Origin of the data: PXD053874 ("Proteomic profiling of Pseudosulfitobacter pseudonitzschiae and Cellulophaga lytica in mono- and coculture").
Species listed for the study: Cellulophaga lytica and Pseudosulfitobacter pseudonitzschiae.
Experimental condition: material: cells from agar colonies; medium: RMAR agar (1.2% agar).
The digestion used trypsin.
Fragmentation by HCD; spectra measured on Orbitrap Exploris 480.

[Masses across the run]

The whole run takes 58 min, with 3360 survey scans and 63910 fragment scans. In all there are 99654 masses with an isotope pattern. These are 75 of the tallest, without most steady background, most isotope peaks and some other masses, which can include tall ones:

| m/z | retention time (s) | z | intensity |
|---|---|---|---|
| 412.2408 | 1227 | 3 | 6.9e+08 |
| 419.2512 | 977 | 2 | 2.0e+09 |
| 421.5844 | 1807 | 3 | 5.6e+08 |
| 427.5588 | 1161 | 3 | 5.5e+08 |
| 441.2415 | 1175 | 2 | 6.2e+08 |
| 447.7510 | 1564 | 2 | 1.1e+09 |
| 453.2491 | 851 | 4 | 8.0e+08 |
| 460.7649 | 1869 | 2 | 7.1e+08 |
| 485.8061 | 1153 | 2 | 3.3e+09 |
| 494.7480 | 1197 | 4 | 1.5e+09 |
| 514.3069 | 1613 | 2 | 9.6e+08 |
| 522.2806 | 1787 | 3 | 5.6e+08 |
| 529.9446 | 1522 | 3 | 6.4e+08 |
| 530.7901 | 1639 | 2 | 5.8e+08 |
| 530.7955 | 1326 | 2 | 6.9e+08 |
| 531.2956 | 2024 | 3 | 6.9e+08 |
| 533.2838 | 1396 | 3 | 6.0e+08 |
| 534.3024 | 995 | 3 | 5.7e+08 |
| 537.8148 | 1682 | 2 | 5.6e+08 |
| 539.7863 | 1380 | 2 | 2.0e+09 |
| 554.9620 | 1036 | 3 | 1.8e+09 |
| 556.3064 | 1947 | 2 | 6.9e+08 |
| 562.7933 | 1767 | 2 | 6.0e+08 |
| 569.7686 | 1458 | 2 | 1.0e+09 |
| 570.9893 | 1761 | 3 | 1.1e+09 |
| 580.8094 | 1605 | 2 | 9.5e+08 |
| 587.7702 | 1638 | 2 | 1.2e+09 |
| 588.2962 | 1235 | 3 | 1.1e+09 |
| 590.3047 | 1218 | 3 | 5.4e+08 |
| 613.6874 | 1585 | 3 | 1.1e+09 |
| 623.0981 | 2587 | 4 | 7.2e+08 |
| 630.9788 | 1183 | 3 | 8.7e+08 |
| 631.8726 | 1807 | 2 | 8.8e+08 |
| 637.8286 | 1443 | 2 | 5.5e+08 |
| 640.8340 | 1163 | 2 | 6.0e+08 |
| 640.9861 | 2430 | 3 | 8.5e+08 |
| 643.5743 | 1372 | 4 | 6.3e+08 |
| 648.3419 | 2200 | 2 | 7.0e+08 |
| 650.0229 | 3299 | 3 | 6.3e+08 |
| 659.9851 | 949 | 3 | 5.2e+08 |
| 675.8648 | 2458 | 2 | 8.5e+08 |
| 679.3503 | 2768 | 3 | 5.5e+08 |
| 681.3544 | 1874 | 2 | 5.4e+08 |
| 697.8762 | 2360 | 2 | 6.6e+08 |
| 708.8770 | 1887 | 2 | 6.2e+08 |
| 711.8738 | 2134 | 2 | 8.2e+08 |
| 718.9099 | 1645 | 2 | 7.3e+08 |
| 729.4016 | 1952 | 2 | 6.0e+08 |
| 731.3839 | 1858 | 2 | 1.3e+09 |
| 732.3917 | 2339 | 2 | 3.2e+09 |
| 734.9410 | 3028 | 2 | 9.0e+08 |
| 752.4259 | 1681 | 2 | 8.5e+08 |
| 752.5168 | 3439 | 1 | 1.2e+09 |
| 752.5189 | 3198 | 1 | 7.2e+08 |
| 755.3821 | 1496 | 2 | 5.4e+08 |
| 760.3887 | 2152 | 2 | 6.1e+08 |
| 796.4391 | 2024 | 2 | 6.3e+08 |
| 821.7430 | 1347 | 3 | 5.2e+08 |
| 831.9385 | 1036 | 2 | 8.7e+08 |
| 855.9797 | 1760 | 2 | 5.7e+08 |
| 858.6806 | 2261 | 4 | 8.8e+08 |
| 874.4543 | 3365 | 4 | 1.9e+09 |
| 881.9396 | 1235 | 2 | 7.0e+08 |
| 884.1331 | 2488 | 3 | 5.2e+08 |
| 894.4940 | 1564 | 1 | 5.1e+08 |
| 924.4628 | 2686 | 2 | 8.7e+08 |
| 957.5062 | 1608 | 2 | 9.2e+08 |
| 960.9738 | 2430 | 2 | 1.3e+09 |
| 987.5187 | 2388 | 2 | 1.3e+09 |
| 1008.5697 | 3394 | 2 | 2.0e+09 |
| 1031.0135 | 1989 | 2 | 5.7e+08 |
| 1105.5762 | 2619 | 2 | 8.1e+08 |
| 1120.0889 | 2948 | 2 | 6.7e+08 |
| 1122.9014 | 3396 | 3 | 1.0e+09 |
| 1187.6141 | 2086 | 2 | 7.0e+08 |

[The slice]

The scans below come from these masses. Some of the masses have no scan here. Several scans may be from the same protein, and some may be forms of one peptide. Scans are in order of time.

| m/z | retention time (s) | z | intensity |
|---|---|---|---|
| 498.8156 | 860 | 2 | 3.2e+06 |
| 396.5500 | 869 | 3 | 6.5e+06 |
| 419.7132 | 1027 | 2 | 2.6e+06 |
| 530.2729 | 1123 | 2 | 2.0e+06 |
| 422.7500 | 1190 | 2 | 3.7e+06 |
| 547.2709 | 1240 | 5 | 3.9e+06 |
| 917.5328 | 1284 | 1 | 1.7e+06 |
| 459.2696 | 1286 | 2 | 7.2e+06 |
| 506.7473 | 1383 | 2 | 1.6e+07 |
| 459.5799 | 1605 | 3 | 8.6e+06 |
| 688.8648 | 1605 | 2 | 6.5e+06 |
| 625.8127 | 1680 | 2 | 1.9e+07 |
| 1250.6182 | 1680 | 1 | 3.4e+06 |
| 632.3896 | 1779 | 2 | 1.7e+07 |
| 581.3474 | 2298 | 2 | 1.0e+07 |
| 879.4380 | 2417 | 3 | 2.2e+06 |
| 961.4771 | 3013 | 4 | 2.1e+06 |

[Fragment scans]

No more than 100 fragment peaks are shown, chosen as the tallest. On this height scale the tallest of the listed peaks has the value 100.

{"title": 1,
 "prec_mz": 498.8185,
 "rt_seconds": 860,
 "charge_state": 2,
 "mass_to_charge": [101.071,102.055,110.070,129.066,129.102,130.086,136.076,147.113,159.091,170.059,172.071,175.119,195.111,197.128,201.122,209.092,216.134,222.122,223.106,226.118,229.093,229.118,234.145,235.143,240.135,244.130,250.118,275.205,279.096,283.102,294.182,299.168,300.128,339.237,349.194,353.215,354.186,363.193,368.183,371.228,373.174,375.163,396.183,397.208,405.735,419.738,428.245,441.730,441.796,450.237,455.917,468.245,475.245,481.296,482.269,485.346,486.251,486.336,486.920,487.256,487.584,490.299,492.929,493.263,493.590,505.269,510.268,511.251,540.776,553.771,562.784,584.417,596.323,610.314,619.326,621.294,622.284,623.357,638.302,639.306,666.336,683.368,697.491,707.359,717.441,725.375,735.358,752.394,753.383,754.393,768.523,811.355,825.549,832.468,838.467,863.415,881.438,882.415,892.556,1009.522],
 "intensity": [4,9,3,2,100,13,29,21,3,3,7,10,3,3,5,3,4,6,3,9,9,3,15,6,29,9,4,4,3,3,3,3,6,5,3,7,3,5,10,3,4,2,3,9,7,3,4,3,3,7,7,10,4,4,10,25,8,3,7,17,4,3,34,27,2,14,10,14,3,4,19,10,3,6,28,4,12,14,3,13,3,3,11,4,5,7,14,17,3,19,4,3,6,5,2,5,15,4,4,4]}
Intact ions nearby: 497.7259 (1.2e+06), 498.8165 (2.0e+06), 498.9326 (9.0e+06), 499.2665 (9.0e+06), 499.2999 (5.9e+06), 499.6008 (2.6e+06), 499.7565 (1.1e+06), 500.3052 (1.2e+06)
Peak identities:
mz,ion
129.10,y1-H2O
130.09,y1-NH3
147.11,y1
172.07,b2
229.09,b3
275.21,y2
283.10,b4-NH3
300.13,b4
396.18,b5-NH3
441.80,y9(2+)
485.35,y4
490.30,prec-NH3(2+)
584.42,y5
697.49,y6
768.52,y7
825.55,y8
Sequences that fit: {"NGGALVPLKK": "90%"}
From: NAD-dependent epimerase/dehydratase (Celly_2089, F0RED5)
Looks chimeric with: EKIDKELQNYSK, 3+, precursor 498.93. Ions: y2 234.15, b3 371.23, y3 397.21, b4 486.25, y4 511.25, y5 639.31, y6 752.39, y7 881.44, y8 1009.52

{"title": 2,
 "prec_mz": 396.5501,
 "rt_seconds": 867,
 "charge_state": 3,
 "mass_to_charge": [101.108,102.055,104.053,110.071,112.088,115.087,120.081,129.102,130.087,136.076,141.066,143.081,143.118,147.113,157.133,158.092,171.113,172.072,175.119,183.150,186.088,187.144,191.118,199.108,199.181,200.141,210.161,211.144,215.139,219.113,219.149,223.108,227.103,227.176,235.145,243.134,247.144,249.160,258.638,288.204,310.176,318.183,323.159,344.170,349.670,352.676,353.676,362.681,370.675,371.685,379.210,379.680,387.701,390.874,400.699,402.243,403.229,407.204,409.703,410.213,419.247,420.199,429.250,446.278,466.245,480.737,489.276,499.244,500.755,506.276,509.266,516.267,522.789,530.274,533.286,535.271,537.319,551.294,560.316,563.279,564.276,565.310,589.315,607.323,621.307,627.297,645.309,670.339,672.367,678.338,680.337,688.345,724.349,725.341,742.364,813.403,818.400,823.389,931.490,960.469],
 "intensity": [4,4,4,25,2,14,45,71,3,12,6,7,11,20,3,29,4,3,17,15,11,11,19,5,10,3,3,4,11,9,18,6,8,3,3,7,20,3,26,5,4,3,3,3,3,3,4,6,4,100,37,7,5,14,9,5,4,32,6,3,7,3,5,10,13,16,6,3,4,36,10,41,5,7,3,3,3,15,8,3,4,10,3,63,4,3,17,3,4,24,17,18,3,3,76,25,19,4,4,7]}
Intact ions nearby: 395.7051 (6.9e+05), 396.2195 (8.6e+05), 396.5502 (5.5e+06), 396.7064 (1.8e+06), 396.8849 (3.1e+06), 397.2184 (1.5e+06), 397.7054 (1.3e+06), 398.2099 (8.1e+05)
Peak identities:
mz,ion
101.11,a1
102.06,imm(E)
110.07,imm(H)
112.09,imm(R-NH3)
120.08,imm(F)
158.09,y1-NH3
175.12,y1
191.12,int FA-CO
199.11,int PE-CO
210.16,b2-H2O
211.14,b2-NH3
219.11,int FA
219.15,int VF-CO
227.10,int PE
247.14,int VF
258.64,y4(2+)
318.18,int VFA
323.16,y5(2+)
362.68,y6-H2O(2+)
371.69,y6(2+)
379.21,y3
390.87,prec-NH3(3+)
407.20,y7(2+)
429.25,b4-NH3
446.28,b4
480.74,y8(2+)
499.24,y4-NH3
516.27,y4
530.27,y9(2+)
627.30,y5-H2O
645.31,y5
672.37,b6
724.35,y6-H2O
725.34,y6-NH3
742.36,y6
813.40,y7
960.47,y8
Sequences that fit: {"KVFAPEHGFR": "99%"}
From: Uncharacterized conserved protein UCP016719 (Celly_2202, F0RFP8)

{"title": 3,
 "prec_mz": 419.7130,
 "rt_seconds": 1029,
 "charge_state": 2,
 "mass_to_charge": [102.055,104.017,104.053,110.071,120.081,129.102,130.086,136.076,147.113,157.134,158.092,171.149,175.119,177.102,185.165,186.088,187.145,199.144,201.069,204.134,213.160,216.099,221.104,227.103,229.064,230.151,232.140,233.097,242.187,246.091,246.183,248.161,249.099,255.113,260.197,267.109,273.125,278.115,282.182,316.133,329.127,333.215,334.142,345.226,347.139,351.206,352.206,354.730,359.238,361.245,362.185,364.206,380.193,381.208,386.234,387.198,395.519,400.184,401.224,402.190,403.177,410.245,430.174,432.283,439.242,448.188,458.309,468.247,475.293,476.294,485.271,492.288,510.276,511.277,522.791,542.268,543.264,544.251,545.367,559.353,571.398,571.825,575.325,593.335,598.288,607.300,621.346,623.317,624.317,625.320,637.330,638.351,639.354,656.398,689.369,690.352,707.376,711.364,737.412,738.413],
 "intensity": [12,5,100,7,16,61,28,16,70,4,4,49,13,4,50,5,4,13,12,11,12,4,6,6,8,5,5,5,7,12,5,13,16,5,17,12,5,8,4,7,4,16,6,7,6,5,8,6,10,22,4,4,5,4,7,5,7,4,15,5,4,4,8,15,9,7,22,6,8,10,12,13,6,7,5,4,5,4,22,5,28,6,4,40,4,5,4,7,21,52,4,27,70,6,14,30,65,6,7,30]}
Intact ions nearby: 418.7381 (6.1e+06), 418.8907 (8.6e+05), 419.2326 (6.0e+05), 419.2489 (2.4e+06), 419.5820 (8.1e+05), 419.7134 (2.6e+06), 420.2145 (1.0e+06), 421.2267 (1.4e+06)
Peak identities:
mz,ion
104.05,imm(M)
129.10,y1-H2O
130.09,y1-NH3
147.11,y1
229.06,b2-NH3
242.19,y2-H2O
246.09,b2
260.20,y2
316.13,int TMT-H2O
329.13,b3-H2O
334.14,int TMT
347.14,b3
361.25,y3
448.19,int NTMT
492.29,y4
575.33,y5-H2O
593.34,y5
689.37,y6-H2O
690.35,y6-NH3
707.38,y6
Sequences that fit: {"MNTMTLK": "99%"}
From: Uncharacterized conserved protein UCP016719 (Celly_2202, F0RFP8)

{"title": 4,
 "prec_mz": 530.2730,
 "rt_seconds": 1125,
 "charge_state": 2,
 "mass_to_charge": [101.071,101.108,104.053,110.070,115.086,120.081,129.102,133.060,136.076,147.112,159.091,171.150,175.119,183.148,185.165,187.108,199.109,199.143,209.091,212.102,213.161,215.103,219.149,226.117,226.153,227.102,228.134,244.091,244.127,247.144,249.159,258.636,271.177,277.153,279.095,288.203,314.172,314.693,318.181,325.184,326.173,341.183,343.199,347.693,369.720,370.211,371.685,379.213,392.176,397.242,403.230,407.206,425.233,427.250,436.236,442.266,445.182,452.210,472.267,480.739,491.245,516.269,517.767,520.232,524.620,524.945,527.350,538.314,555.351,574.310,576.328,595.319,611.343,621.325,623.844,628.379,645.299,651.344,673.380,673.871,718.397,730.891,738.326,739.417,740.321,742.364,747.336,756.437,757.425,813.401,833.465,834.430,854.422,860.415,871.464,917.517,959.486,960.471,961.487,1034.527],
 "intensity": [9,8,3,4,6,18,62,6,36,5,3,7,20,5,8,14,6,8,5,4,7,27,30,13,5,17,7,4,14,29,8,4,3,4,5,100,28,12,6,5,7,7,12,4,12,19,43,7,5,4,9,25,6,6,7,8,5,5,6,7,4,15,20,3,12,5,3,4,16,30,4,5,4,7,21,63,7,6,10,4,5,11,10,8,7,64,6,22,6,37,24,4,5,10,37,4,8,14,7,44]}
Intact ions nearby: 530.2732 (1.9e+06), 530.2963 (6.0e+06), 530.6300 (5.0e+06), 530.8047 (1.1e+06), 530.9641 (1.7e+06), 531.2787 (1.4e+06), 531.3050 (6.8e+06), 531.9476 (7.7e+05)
Against scan 2, the neutral mass is about 128.10 Da lighter. Shared peaks include scan 2's y4, y4(2+), y6, y6(2+), y7, y7(2+), y8 and y8(2+). Moved by the same mass: that scan's b4 to 318.18 (b3 here).
Peak identities:
mz,ion
110.07,imm(H)
120.08,imm(F)
175.12,y1
219.15,a2
247.14,b2
258.64,y4(2+)
318.18,b3
371.69,y6(2+)
379.21,y3
407.21,y7(2+)
480.74,y8(2+)
516.27,y4
742.36,y6
813.40,y7
960.47,y8
Sequences that fit: {"VFAPEHGFR": "99%"}
From: Uncharacterized conserved protein UCP016719 (Celly_2202, F0RFP8)
Looks chimeric with: KDVVLYDQPKDLR, 3+, precursor 530.30. Ions: b2 244.13, y2 288.20, b3 343.20, y3 403.23, b4 442.27, b5 555.35, y5 628.38, y6 756.44, y7 871.46, y8 1034.53

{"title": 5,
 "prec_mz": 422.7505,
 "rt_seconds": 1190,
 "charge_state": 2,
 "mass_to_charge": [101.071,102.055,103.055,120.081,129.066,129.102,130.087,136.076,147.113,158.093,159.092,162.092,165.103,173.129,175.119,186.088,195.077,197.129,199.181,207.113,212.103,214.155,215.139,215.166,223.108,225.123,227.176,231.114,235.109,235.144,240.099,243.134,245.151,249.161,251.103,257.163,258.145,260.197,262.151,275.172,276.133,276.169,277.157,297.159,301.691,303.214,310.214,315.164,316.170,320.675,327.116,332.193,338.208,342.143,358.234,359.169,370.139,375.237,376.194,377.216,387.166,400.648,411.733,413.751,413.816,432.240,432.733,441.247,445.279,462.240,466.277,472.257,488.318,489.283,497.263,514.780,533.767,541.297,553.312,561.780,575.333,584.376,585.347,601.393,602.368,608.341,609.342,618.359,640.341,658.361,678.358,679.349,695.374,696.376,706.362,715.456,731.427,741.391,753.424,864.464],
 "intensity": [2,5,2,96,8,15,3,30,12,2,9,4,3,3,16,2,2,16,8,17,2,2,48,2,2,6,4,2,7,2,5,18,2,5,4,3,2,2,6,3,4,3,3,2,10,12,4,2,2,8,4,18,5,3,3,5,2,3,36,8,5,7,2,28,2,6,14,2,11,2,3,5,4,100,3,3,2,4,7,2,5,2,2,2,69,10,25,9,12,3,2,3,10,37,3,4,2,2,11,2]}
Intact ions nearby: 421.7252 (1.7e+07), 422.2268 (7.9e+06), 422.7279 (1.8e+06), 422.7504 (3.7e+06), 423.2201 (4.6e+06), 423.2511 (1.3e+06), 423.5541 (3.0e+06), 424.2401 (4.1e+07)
Peak identities:
mz,ion
102.06,a1
158.09,y1-NH3
175.12,y1
215.14,a2
225.12,b2-H2O
243.13,b2
262.15,y2
297.16,int LNS-H2O
315.16,int LNS
338.21,b3-H2O
359.17,y3-NH3
376.19,y3
472.26,y4-NH3
489.28,y4
602.37,y5
715.46,y6
Sequences that fit: {"ELILNSR": "98%"}
From: NAD-dependent epimerase/dehydratase (Celly_2089, F0RED5)

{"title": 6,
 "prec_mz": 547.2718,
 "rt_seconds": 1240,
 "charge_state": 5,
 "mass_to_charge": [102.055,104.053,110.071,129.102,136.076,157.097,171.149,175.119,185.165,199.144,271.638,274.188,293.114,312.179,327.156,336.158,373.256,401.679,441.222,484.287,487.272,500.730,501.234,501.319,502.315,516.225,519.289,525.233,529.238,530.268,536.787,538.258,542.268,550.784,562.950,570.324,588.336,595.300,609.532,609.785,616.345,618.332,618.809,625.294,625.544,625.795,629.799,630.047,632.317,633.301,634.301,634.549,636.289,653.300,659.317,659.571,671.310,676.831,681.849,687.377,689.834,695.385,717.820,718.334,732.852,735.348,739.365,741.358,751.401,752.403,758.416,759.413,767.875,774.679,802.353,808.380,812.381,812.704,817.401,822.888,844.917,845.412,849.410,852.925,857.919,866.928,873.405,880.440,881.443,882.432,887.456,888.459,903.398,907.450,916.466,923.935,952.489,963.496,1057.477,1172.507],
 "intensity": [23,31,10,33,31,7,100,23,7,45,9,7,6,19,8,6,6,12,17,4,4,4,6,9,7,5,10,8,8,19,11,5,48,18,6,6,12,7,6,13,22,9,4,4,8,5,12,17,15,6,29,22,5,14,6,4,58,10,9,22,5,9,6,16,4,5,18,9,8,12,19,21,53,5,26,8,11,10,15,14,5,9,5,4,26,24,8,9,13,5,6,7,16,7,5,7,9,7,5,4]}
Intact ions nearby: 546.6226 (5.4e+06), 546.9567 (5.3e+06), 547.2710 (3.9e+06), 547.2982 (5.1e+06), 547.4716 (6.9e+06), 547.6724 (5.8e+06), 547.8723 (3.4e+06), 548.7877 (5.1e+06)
Peak identities:
mz,ion
102.06,imm(E)
104.05,imm(M)
110.07,imm(H)
136.08,imm(Y)
171.15,a2
175.12,y1
199.14,b2
271.64,y4(2+)
312.18,y2
327.16,y5-H2O(2+)
336.16,y5(2+)
401.68,y6(2+)
441.22,y3
484.29,int VLDR
487.27,b9-NH3(2+)
500.73,y8(2+)
529.24,y9(2+)
542.27,y4
636.29,y11(2+)
653.30,y5-H2O
671.31,y5
717.82,y12(2+)
774.68,y20(3+)
802.35,y6
812.38,y21(3+)
903.40,y7
1057.48,y9
1172.51,y10
Sequences that fit: {"VVVLDRPNPNGHYVDGPTMETEHR": "99%"}
From: Uncharacterized conserved protein UCP016719 (Celly_2202, F0RFP8)

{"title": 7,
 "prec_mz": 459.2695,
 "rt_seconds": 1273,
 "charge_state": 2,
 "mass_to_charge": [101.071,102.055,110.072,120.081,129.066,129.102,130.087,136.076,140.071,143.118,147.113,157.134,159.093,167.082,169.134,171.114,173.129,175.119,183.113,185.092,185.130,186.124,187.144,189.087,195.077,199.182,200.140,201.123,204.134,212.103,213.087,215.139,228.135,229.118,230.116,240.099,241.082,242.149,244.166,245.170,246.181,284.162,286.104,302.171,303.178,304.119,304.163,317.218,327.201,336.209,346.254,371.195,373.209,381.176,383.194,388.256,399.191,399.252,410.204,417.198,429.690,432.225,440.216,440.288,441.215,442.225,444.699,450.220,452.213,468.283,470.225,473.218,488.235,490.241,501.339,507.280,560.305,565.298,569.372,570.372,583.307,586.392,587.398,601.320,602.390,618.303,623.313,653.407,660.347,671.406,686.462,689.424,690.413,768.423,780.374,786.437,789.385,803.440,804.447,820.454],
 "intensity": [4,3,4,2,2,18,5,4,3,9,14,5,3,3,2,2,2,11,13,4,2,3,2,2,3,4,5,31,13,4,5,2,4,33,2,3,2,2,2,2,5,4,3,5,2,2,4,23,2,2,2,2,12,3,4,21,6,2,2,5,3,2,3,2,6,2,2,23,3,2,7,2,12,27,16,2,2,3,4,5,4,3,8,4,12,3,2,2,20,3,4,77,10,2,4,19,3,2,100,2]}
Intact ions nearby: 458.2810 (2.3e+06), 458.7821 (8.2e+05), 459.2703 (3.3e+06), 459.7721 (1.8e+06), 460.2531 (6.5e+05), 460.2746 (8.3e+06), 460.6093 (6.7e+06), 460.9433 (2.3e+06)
Peak identities:
mz,ion
129.10,y1-H2O
130.09,y1-NH3
143.12,int LG-CO
147.11,y1
157.13,int LA-CO
171.11,int LG
185.13,int LA
186.12,y2-H2O
187.14,int TL-CO
189.09,int ST
201.12,a2
204.13,y2
215.14,int TL
229.12,b2
242.15,int ALG
284.16,int STL-H2O
302.17,int STL
317.22,y3
336.21,y7-H2O(2+)
373.21,int STLA
388.26,y4
399.19,b4-H2O
417.20,b4
501.34,y5
583.31,b6-H2O
601.32,b6
602.39,y6
671.41,y7-H2O
689.42,y7
786.44,y8-H2O
804.45,y8
Sequences that fit: {"IDSTLALGK": "99%"}
From: NAD-dependent epimerase/dehydratase (Celly_2089, F0RED5)

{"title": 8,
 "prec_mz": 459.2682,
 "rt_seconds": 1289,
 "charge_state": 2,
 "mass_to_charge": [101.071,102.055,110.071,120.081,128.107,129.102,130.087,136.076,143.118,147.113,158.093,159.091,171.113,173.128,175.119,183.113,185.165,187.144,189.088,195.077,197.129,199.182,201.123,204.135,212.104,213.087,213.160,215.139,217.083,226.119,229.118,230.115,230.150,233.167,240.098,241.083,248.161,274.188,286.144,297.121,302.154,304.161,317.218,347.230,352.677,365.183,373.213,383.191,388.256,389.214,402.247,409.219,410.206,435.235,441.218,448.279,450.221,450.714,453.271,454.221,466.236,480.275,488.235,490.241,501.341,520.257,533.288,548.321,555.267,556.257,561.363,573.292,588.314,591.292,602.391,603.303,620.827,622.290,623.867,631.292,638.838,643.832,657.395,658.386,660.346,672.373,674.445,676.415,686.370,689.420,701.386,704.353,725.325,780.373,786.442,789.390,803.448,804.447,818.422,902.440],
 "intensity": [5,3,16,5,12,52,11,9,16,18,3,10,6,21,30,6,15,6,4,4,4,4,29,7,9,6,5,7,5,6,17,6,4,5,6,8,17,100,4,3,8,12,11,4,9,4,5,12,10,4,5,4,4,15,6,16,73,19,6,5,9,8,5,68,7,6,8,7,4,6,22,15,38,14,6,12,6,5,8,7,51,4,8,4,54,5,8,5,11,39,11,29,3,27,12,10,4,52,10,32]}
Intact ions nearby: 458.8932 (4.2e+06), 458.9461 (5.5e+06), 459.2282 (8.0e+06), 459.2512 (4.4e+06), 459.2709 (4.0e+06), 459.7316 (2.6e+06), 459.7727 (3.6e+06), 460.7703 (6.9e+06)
Same precursor as scan 7 and at about the same time. The peaks in common include scan 7's y1, y2, y3, y4, y5, y6, y7 and y8.
Peak identities:
mz,ion
129.10,y1-H2O
130.09,y1-NH3
147.11,y1
201.12,a2
204.14,y2
229.12,b2
317.22,y3
388.26,y4
501.34,y5
602.39,y6
689.42,y7
786.44,y8-H2O
804.45,y8
Sequences that fit: {"IDSTLALGK": "99%"}
From: NAD-dependent epimerase/dehydratase (Celly_2089, F0RED5)
Looks chimeric with: KSEIDKIITVTK, 3+, precursor 458.95. Ions: y2 248.16, y3 347.23, y4 448.28, y5 561.36, b5 573.29, y6 674.45, b6 701.39

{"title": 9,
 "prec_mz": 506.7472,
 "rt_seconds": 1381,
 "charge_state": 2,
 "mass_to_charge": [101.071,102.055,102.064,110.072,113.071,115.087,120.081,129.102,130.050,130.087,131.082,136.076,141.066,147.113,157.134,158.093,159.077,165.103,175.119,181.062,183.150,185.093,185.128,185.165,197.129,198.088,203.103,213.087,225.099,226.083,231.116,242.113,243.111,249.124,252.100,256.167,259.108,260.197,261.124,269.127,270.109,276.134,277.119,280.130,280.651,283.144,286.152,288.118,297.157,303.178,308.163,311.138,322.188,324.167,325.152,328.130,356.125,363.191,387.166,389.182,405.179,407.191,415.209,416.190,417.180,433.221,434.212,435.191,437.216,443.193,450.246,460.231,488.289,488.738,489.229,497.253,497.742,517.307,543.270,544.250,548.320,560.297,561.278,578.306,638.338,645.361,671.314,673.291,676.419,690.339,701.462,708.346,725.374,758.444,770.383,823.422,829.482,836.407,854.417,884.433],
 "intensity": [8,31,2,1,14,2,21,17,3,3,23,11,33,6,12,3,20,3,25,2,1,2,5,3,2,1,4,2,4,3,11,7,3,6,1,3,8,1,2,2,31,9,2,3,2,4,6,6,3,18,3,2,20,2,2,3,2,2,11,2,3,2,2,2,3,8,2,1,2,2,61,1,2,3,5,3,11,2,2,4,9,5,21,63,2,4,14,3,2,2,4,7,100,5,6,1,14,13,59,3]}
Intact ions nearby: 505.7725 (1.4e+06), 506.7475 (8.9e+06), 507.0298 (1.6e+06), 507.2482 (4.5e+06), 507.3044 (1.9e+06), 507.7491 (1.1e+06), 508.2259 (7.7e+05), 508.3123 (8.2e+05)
Peak identities:
mz,ion
101.07,imm(Q)
102.06,imm(E)
120.08,imm(F)
131.08,a2
141.07,b2-H2O
158.09,y1-NH3
159.08,b2
175.12,y1
249.12,int EF-CO
259.11,int EF-H2O
270.11,b3-H2O
276.13,int FQ
277.12,int EF
286.15,y2-NH3
288.12,b3
303.18,y2
363.19,y5(2+)
387.17,int EFQ-H2O
405.18,int EFQ
407.19,a4
417.18,b4-H2O
433.22,y3-NH3
435.19,b4
450.25,y3
497.74,prec-H2O(2+)
560.30,y4-H2O
561.28,y4-NH3
578.31,y4
708.35,y5-NH3
725.37,y5
836.41,y6-H2O
854.42,y6
Sequences that fit: {"GTEFQFQR": "99%"}
From: Uncharacterized conserved protein UCP016719 (Celly_2202, F0RFP8)

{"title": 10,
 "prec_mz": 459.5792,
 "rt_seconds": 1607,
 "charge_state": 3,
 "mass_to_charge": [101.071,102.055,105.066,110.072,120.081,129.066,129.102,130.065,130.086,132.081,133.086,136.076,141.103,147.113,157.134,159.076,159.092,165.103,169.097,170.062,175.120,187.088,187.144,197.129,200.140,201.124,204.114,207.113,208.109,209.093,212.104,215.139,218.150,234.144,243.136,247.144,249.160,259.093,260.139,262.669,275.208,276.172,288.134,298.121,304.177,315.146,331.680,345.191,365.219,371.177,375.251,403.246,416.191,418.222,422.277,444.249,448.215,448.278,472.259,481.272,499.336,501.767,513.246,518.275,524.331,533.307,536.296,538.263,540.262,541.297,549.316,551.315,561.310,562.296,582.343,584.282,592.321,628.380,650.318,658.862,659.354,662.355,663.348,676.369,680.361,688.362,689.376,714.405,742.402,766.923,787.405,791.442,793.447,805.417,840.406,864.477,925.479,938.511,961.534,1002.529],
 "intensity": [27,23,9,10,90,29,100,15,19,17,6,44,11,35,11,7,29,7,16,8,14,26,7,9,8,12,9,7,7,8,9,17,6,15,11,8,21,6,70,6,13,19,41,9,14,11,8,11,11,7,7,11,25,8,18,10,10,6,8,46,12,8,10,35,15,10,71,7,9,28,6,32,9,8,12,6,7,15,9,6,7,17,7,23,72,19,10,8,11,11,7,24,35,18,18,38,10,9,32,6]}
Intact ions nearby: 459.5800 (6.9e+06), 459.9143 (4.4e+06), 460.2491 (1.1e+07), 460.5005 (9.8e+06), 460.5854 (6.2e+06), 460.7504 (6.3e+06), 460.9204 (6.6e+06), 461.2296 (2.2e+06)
Peak identities:
mz,ion
101.07,imm(Q)
102.06,imm(E)
120.08,imm(F)
129.10,y1-H2O
130.09,y1-NH3
141.10,int PA-CO
147.11,y1
159.09,imm(W)
169.10,int PA
215.14,int IE-CO
243.14,int IE
259.09,int EE
260.14,a2
275.21,y2
276.17,int FK
288.13,b2
315.15,int WQ
331.68,y5-H2O(2+)
416.19,b3
422.28,y3
481.27,y8(2+)
513.25,b4
533.31,y4-H2O
536.30,y9-H2O(2+)
551.32,y4
584.28,b5
662.36,y5-H2O
680.36,y5
793.45,y6
864.48,y7
961.53,y8
Sequences that fit: {"TWQPAIEEFKK": "99%"}
From: Uncharacterized conserved protein UCP016719 (Celly_2202, F0RFP8)
Looks chimeric with: ASFNRPNLFYEVRPK, 4+, precursor 460.25. Ions: b2 159.08, y4 499.34, y5 628.38, y6 791.44, y7 938.51

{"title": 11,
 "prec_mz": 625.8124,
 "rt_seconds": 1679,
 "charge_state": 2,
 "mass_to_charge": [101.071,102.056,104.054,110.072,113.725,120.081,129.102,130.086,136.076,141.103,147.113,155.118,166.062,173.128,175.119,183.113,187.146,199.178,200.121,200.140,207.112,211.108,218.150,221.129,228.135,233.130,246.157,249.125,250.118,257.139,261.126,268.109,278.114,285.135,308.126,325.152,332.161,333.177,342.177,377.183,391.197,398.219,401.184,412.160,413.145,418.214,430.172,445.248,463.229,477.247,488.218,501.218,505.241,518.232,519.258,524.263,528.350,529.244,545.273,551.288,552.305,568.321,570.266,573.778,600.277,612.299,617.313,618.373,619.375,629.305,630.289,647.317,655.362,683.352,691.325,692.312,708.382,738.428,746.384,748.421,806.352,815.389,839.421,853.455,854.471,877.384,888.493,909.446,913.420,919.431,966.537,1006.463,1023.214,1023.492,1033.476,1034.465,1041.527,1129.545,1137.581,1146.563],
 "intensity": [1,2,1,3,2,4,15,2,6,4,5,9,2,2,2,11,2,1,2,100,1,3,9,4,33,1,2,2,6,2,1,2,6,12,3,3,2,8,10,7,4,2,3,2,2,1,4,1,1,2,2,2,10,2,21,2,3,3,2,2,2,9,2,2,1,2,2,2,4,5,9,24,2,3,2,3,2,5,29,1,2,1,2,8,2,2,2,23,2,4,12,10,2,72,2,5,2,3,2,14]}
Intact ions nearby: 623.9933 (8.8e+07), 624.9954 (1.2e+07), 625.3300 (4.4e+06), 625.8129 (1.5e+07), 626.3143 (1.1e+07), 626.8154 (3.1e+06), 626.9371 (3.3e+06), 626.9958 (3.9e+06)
Peak identities:
mz,ion
101.07,imm(Q)
129.10,y1-H2O
130.09,y1-NH3
136.08,imm(Y)
147.11,y1
200.14,a2
211.11,b2-NH3
218.15,y2
228.14,b2
250.12,int NY-CO
278.11,int NY
325.15,b3-NH3
333.18,y3
342.18,b3
377.18,int NYV
391.20,int INY
430.17,int QWD
477.25,a4
488.22,b4-NH3
505.24,b4
519.26,y4
529.24,int VQWD
629.31,y5-H2O
630.29,y5-NH3
647.32,y5
746.38,y6
909.45,y7
1006.46,y8-NH3
1023.49,y8
1033.48,b8
Sequences that fit: {"NINYVQWDAK": "99%"}
From: NAD-dependent epimerase/dehydratase (Celly_2089, F0RED5)

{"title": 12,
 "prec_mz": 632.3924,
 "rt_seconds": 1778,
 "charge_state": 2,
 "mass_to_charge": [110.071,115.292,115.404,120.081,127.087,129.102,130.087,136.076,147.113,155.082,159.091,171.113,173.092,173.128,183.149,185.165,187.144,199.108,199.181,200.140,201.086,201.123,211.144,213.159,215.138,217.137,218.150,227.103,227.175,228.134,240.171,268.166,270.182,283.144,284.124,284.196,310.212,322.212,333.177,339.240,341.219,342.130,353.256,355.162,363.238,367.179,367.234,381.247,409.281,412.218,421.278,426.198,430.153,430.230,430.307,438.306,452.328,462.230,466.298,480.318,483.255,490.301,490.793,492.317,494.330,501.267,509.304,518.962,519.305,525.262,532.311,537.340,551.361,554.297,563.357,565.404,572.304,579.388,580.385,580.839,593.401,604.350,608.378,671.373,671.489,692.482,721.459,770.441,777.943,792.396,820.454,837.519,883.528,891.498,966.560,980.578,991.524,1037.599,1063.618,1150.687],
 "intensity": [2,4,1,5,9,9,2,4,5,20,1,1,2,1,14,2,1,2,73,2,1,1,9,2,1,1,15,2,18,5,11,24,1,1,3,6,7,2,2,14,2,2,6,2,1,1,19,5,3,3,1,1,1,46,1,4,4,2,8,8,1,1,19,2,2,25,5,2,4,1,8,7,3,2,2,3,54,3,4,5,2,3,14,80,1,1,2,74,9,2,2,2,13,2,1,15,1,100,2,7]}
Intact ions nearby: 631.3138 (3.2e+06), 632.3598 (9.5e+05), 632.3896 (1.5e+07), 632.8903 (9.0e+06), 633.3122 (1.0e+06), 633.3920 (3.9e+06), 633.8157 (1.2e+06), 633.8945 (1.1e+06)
Peak identities:
mz,ion
127.09,int GP-CO
129.10,y1-H2O
130.09,y1-NH3
147.11,y1
155.08,int GP
171.11,int IG
183.15,int PI-CO
185.17,int IV-CO
199.18,a2
200.14,y2-H2O
201.12,y2-NH3
211.14,int PI
213.16,int IV
218.15,y2
227.18,b2
268.17,int IGP
270.18,int VVA
284.12,int APD
284.20,b3
310.21,int PIV
333.18,y3
341.22,int VVAA
353.26,a4
355.16,int AAPD
363.24,b4-H2O
367.23,int GPIV
381.25,b4
409.28,int PIVV
412.22,y4-H2O
430.23,y4
480.32,int PIVVA
483.26,y5-H2O
490.79,y10(2+)
494.33,b5
501.27,y5
519.31,y11(2+)
554.30,y6-H2O
565.40,a6
572.30,y6
593.40,b6
671.37,y7
770.44,y8
883.53,y9
980.58,y10
1037.60,y11
1150.69,y12
Sequences that fit: {"IIGPIVVAAPDAK": "90%"}
From: NAD-dependent epimerase/dehydratase (Celly_2089, F0RED5)

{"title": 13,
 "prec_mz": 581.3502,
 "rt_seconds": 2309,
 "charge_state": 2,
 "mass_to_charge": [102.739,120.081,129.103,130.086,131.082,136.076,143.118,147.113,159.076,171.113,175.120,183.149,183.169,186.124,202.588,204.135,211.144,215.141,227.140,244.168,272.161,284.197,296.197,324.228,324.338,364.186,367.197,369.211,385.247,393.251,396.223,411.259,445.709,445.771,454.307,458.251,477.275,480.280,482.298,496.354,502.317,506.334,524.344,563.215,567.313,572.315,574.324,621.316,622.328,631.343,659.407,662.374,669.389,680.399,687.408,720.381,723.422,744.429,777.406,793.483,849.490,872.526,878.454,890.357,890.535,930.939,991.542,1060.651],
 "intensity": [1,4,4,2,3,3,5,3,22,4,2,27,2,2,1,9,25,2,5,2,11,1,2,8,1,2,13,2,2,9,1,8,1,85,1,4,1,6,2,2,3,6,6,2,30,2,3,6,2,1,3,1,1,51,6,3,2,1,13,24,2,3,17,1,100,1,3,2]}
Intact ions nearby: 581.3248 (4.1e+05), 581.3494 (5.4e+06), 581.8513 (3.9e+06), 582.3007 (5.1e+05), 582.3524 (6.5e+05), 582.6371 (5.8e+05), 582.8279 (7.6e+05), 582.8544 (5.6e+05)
Peak identities:
mz,ion
129.10,y1-H2O
130.09,y1-NH3
131.08,a2
136.08,imm(Y)
143.12,int GL-CO
147.11,y1
159.08,b2
171.11,int GL
183.15,int LP-CO
186.12,y2-H2O
204.14,y2
211.14,int LP
244.17,a3
272.16,b3
324.23,int LPL
364.19,int SLY
367.20,y3
369.21,b4
411.26,int PLIS
445.77,y8(2+)
480.28,y4
482.30,b5
502.32,y9(2+)
524.34,int PLISL
567.31,y5
680.40,y6
687.41,int PLISLY
793.48,y7
872.53,y8-H2O
890.54,y8
1060.65,y10
Sequences that fit: {"TGLPLISLYGK": "99%"}
From: Uncharacterized conserved protein UCP016719 (Celly_2202, F0RFP8)

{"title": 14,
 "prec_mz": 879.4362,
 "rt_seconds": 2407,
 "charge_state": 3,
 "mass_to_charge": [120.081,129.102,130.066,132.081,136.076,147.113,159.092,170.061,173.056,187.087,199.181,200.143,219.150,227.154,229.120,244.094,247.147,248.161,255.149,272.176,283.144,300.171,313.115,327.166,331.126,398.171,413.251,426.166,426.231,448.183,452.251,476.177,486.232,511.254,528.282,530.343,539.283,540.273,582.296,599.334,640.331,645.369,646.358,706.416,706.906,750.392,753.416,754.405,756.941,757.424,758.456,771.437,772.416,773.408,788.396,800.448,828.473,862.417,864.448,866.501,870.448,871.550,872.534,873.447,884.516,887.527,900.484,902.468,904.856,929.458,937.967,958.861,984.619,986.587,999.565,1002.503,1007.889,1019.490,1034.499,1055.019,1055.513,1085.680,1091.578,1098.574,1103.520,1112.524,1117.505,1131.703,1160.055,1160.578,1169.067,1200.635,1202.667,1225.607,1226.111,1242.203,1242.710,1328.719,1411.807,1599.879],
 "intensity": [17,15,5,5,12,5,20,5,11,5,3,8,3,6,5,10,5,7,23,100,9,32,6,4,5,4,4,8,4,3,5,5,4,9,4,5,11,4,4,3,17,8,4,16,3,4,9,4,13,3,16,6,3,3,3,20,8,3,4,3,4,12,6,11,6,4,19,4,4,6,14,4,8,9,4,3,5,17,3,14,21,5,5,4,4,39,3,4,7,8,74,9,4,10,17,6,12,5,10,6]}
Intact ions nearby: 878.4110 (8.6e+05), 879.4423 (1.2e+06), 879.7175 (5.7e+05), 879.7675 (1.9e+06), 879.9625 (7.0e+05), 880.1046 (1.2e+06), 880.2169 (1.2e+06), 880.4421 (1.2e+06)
Peak identities:
mz,ion
120.08,imm(F)
129.10,y1-H2O
136.08,imm(Y)
147.11,y1
159.09,imm(W)
219.15,int VF-CO
229.12,int ID
244.09,int EN
247.15,int VF
248.16,y2
272.18,a2
300.17,b2
313.12,int ENS-H2O
331.13,int ENS
413.25,b3
452.25,y4
528.28,b4
539.28,y5
640.33,y6
753.42,y7
873.45,y16(2+)
900.48,y8
929.46,y17-NH3(2+)
937.97,y17(2+)
1019.49,y18(2+)
1055.02,y19(2+)
1055.51,y19(2+) isotope
1103.52,y20-H2O(2+)
1112.52,y20(2+)
1160.06,y21-H2O(2+)
1169.07,y21(2+)
1200.64,y11
1225.61,y22(2+)
1226.11,y22(2+) isotope
1328.72,y12
Sequences that fit: {"WIIDAYENSTDKSNVFLTSGFTK": "99%"}
From: Uncharacterized conserved protein UCP016719 (Celly_2202, F0RFP8)

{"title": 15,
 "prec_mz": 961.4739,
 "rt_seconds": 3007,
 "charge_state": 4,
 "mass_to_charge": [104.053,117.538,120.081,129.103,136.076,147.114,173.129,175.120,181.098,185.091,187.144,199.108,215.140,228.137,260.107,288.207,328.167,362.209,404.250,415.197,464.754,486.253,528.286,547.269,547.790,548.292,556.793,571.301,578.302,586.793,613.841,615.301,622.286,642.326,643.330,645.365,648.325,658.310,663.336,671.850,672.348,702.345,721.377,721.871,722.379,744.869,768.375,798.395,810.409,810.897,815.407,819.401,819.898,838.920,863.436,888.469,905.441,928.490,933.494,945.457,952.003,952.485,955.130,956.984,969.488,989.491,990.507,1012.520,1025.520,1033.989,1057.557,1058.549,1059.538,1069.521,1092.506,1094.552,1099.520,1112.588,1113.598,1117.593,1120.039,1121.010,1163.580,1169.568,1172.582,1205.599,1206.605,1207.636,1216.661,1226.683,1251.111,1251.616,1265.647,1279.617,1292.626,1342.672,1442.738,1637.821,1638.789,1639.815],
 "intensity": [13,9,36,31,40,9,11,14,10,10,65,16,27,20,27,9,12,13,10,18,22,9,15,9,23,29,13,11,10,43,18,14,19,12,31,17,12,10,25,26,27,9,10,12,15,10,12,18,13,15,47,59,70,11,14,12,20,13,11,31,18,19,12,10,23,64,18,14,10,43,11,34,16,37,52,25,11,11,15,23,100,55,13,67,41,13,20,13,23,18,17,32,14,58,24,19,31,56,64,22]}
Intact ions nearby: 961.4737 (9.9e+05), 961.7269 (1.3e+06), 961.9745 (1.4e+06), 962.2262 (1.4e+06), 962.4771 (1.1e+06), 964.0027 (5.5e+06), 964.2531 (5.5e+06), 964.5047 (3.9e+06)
Peak identities: no ion series assigned
Sequences that fit: none found

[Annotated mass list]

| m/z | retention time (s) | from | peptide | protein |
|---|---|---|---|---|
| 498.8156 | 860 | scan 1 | NGGALVPLKK | NAD-dependent epimerase/dehydratase (F0RED5) |
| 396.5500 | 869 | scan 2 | KVFAPEHGFR | Uncharacterized conserved protein UCP016719 (F0RFP8) |
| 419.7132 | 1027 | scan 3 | MNTMTLK | Uncharacterized conserved protein UCP016719 (F0RFP8) |
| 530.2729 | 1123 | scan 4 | VFAPEHGFR | Uncharacterized conserved protein UCP016719 (F0RFP8) |
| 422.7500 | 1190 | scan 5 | ELILNSR | NAD-dependent epimerase/dehydratase (F0RED5) |
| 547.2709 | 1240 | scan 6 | VVVLDRPNPNGHYVDGPTMETEHR | Uncharacterized conserved protein UCP016719 (F0RFP8) |
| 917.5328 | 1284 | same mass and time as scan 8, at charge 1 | IDSTLALGK | NAD-dependent epimerase/dehydratase (F0RED5) |
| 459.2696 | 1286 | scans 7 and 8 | IDSTLALGK | NAD-dependent epimerase/dehydratase (F0RED5) |
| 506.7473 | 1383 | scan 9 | GTEFQFQR | Uncharacterized conserved protein UCP016719 (F0RFP8) |
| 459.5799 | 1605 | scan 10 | TWQPAIEEFKK | Uncharacterized conserved protein UCP016719 (F0RFP8) |
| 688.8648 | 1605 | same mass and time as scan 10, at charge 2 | TWQPAIEEFKK | Uncharacterized conserved protein UCP016719 (F0RFP8) |
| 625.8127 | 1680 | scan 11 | NINYVQWDAK | NAD-dependent epimerase/dehydratase (F0RED5) |
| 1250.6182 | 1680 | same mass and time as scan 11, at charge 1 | NINYVQWDAK | NAD-dependent epimerase/dehydratase (F0RED5) |
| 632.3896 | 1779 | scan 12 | IIGPIVVAAPDAK | NAD-dependent epimerase/dehydratase (F0RED5) |
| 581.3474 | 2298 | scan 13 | TGLPLISLYGK | Uncharacterized conserved protein UCP016719 (F0RFP8) |
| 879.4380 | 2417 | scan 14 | WIIDAYENSTDKSNVFLTSGFTK | Uncharacterized conserved protein UCP016719 (F0RFP8) |
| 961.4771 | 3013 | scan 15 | unassigned | - |

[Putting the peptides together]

- Scans 1, 5, 7, 8, 11 and 12: 5 peptides of NAD-dependent epimerase/dehydratase (Celly_2089, F0RED5). These scans cover residues 41-50, 83-98, 164-173 and 211-223 of its 295 residues.
- Scans 2, 3, 4, 6, 9, 10, 13 and 14: 8 peptides of Uncharacterized conserved protein UCP016719 (Celly_2202, F0RFP8). These scans cover residues 97-106, 123-133, 180-203, 289-296, 340-369 and 392-402 of its 411 residues.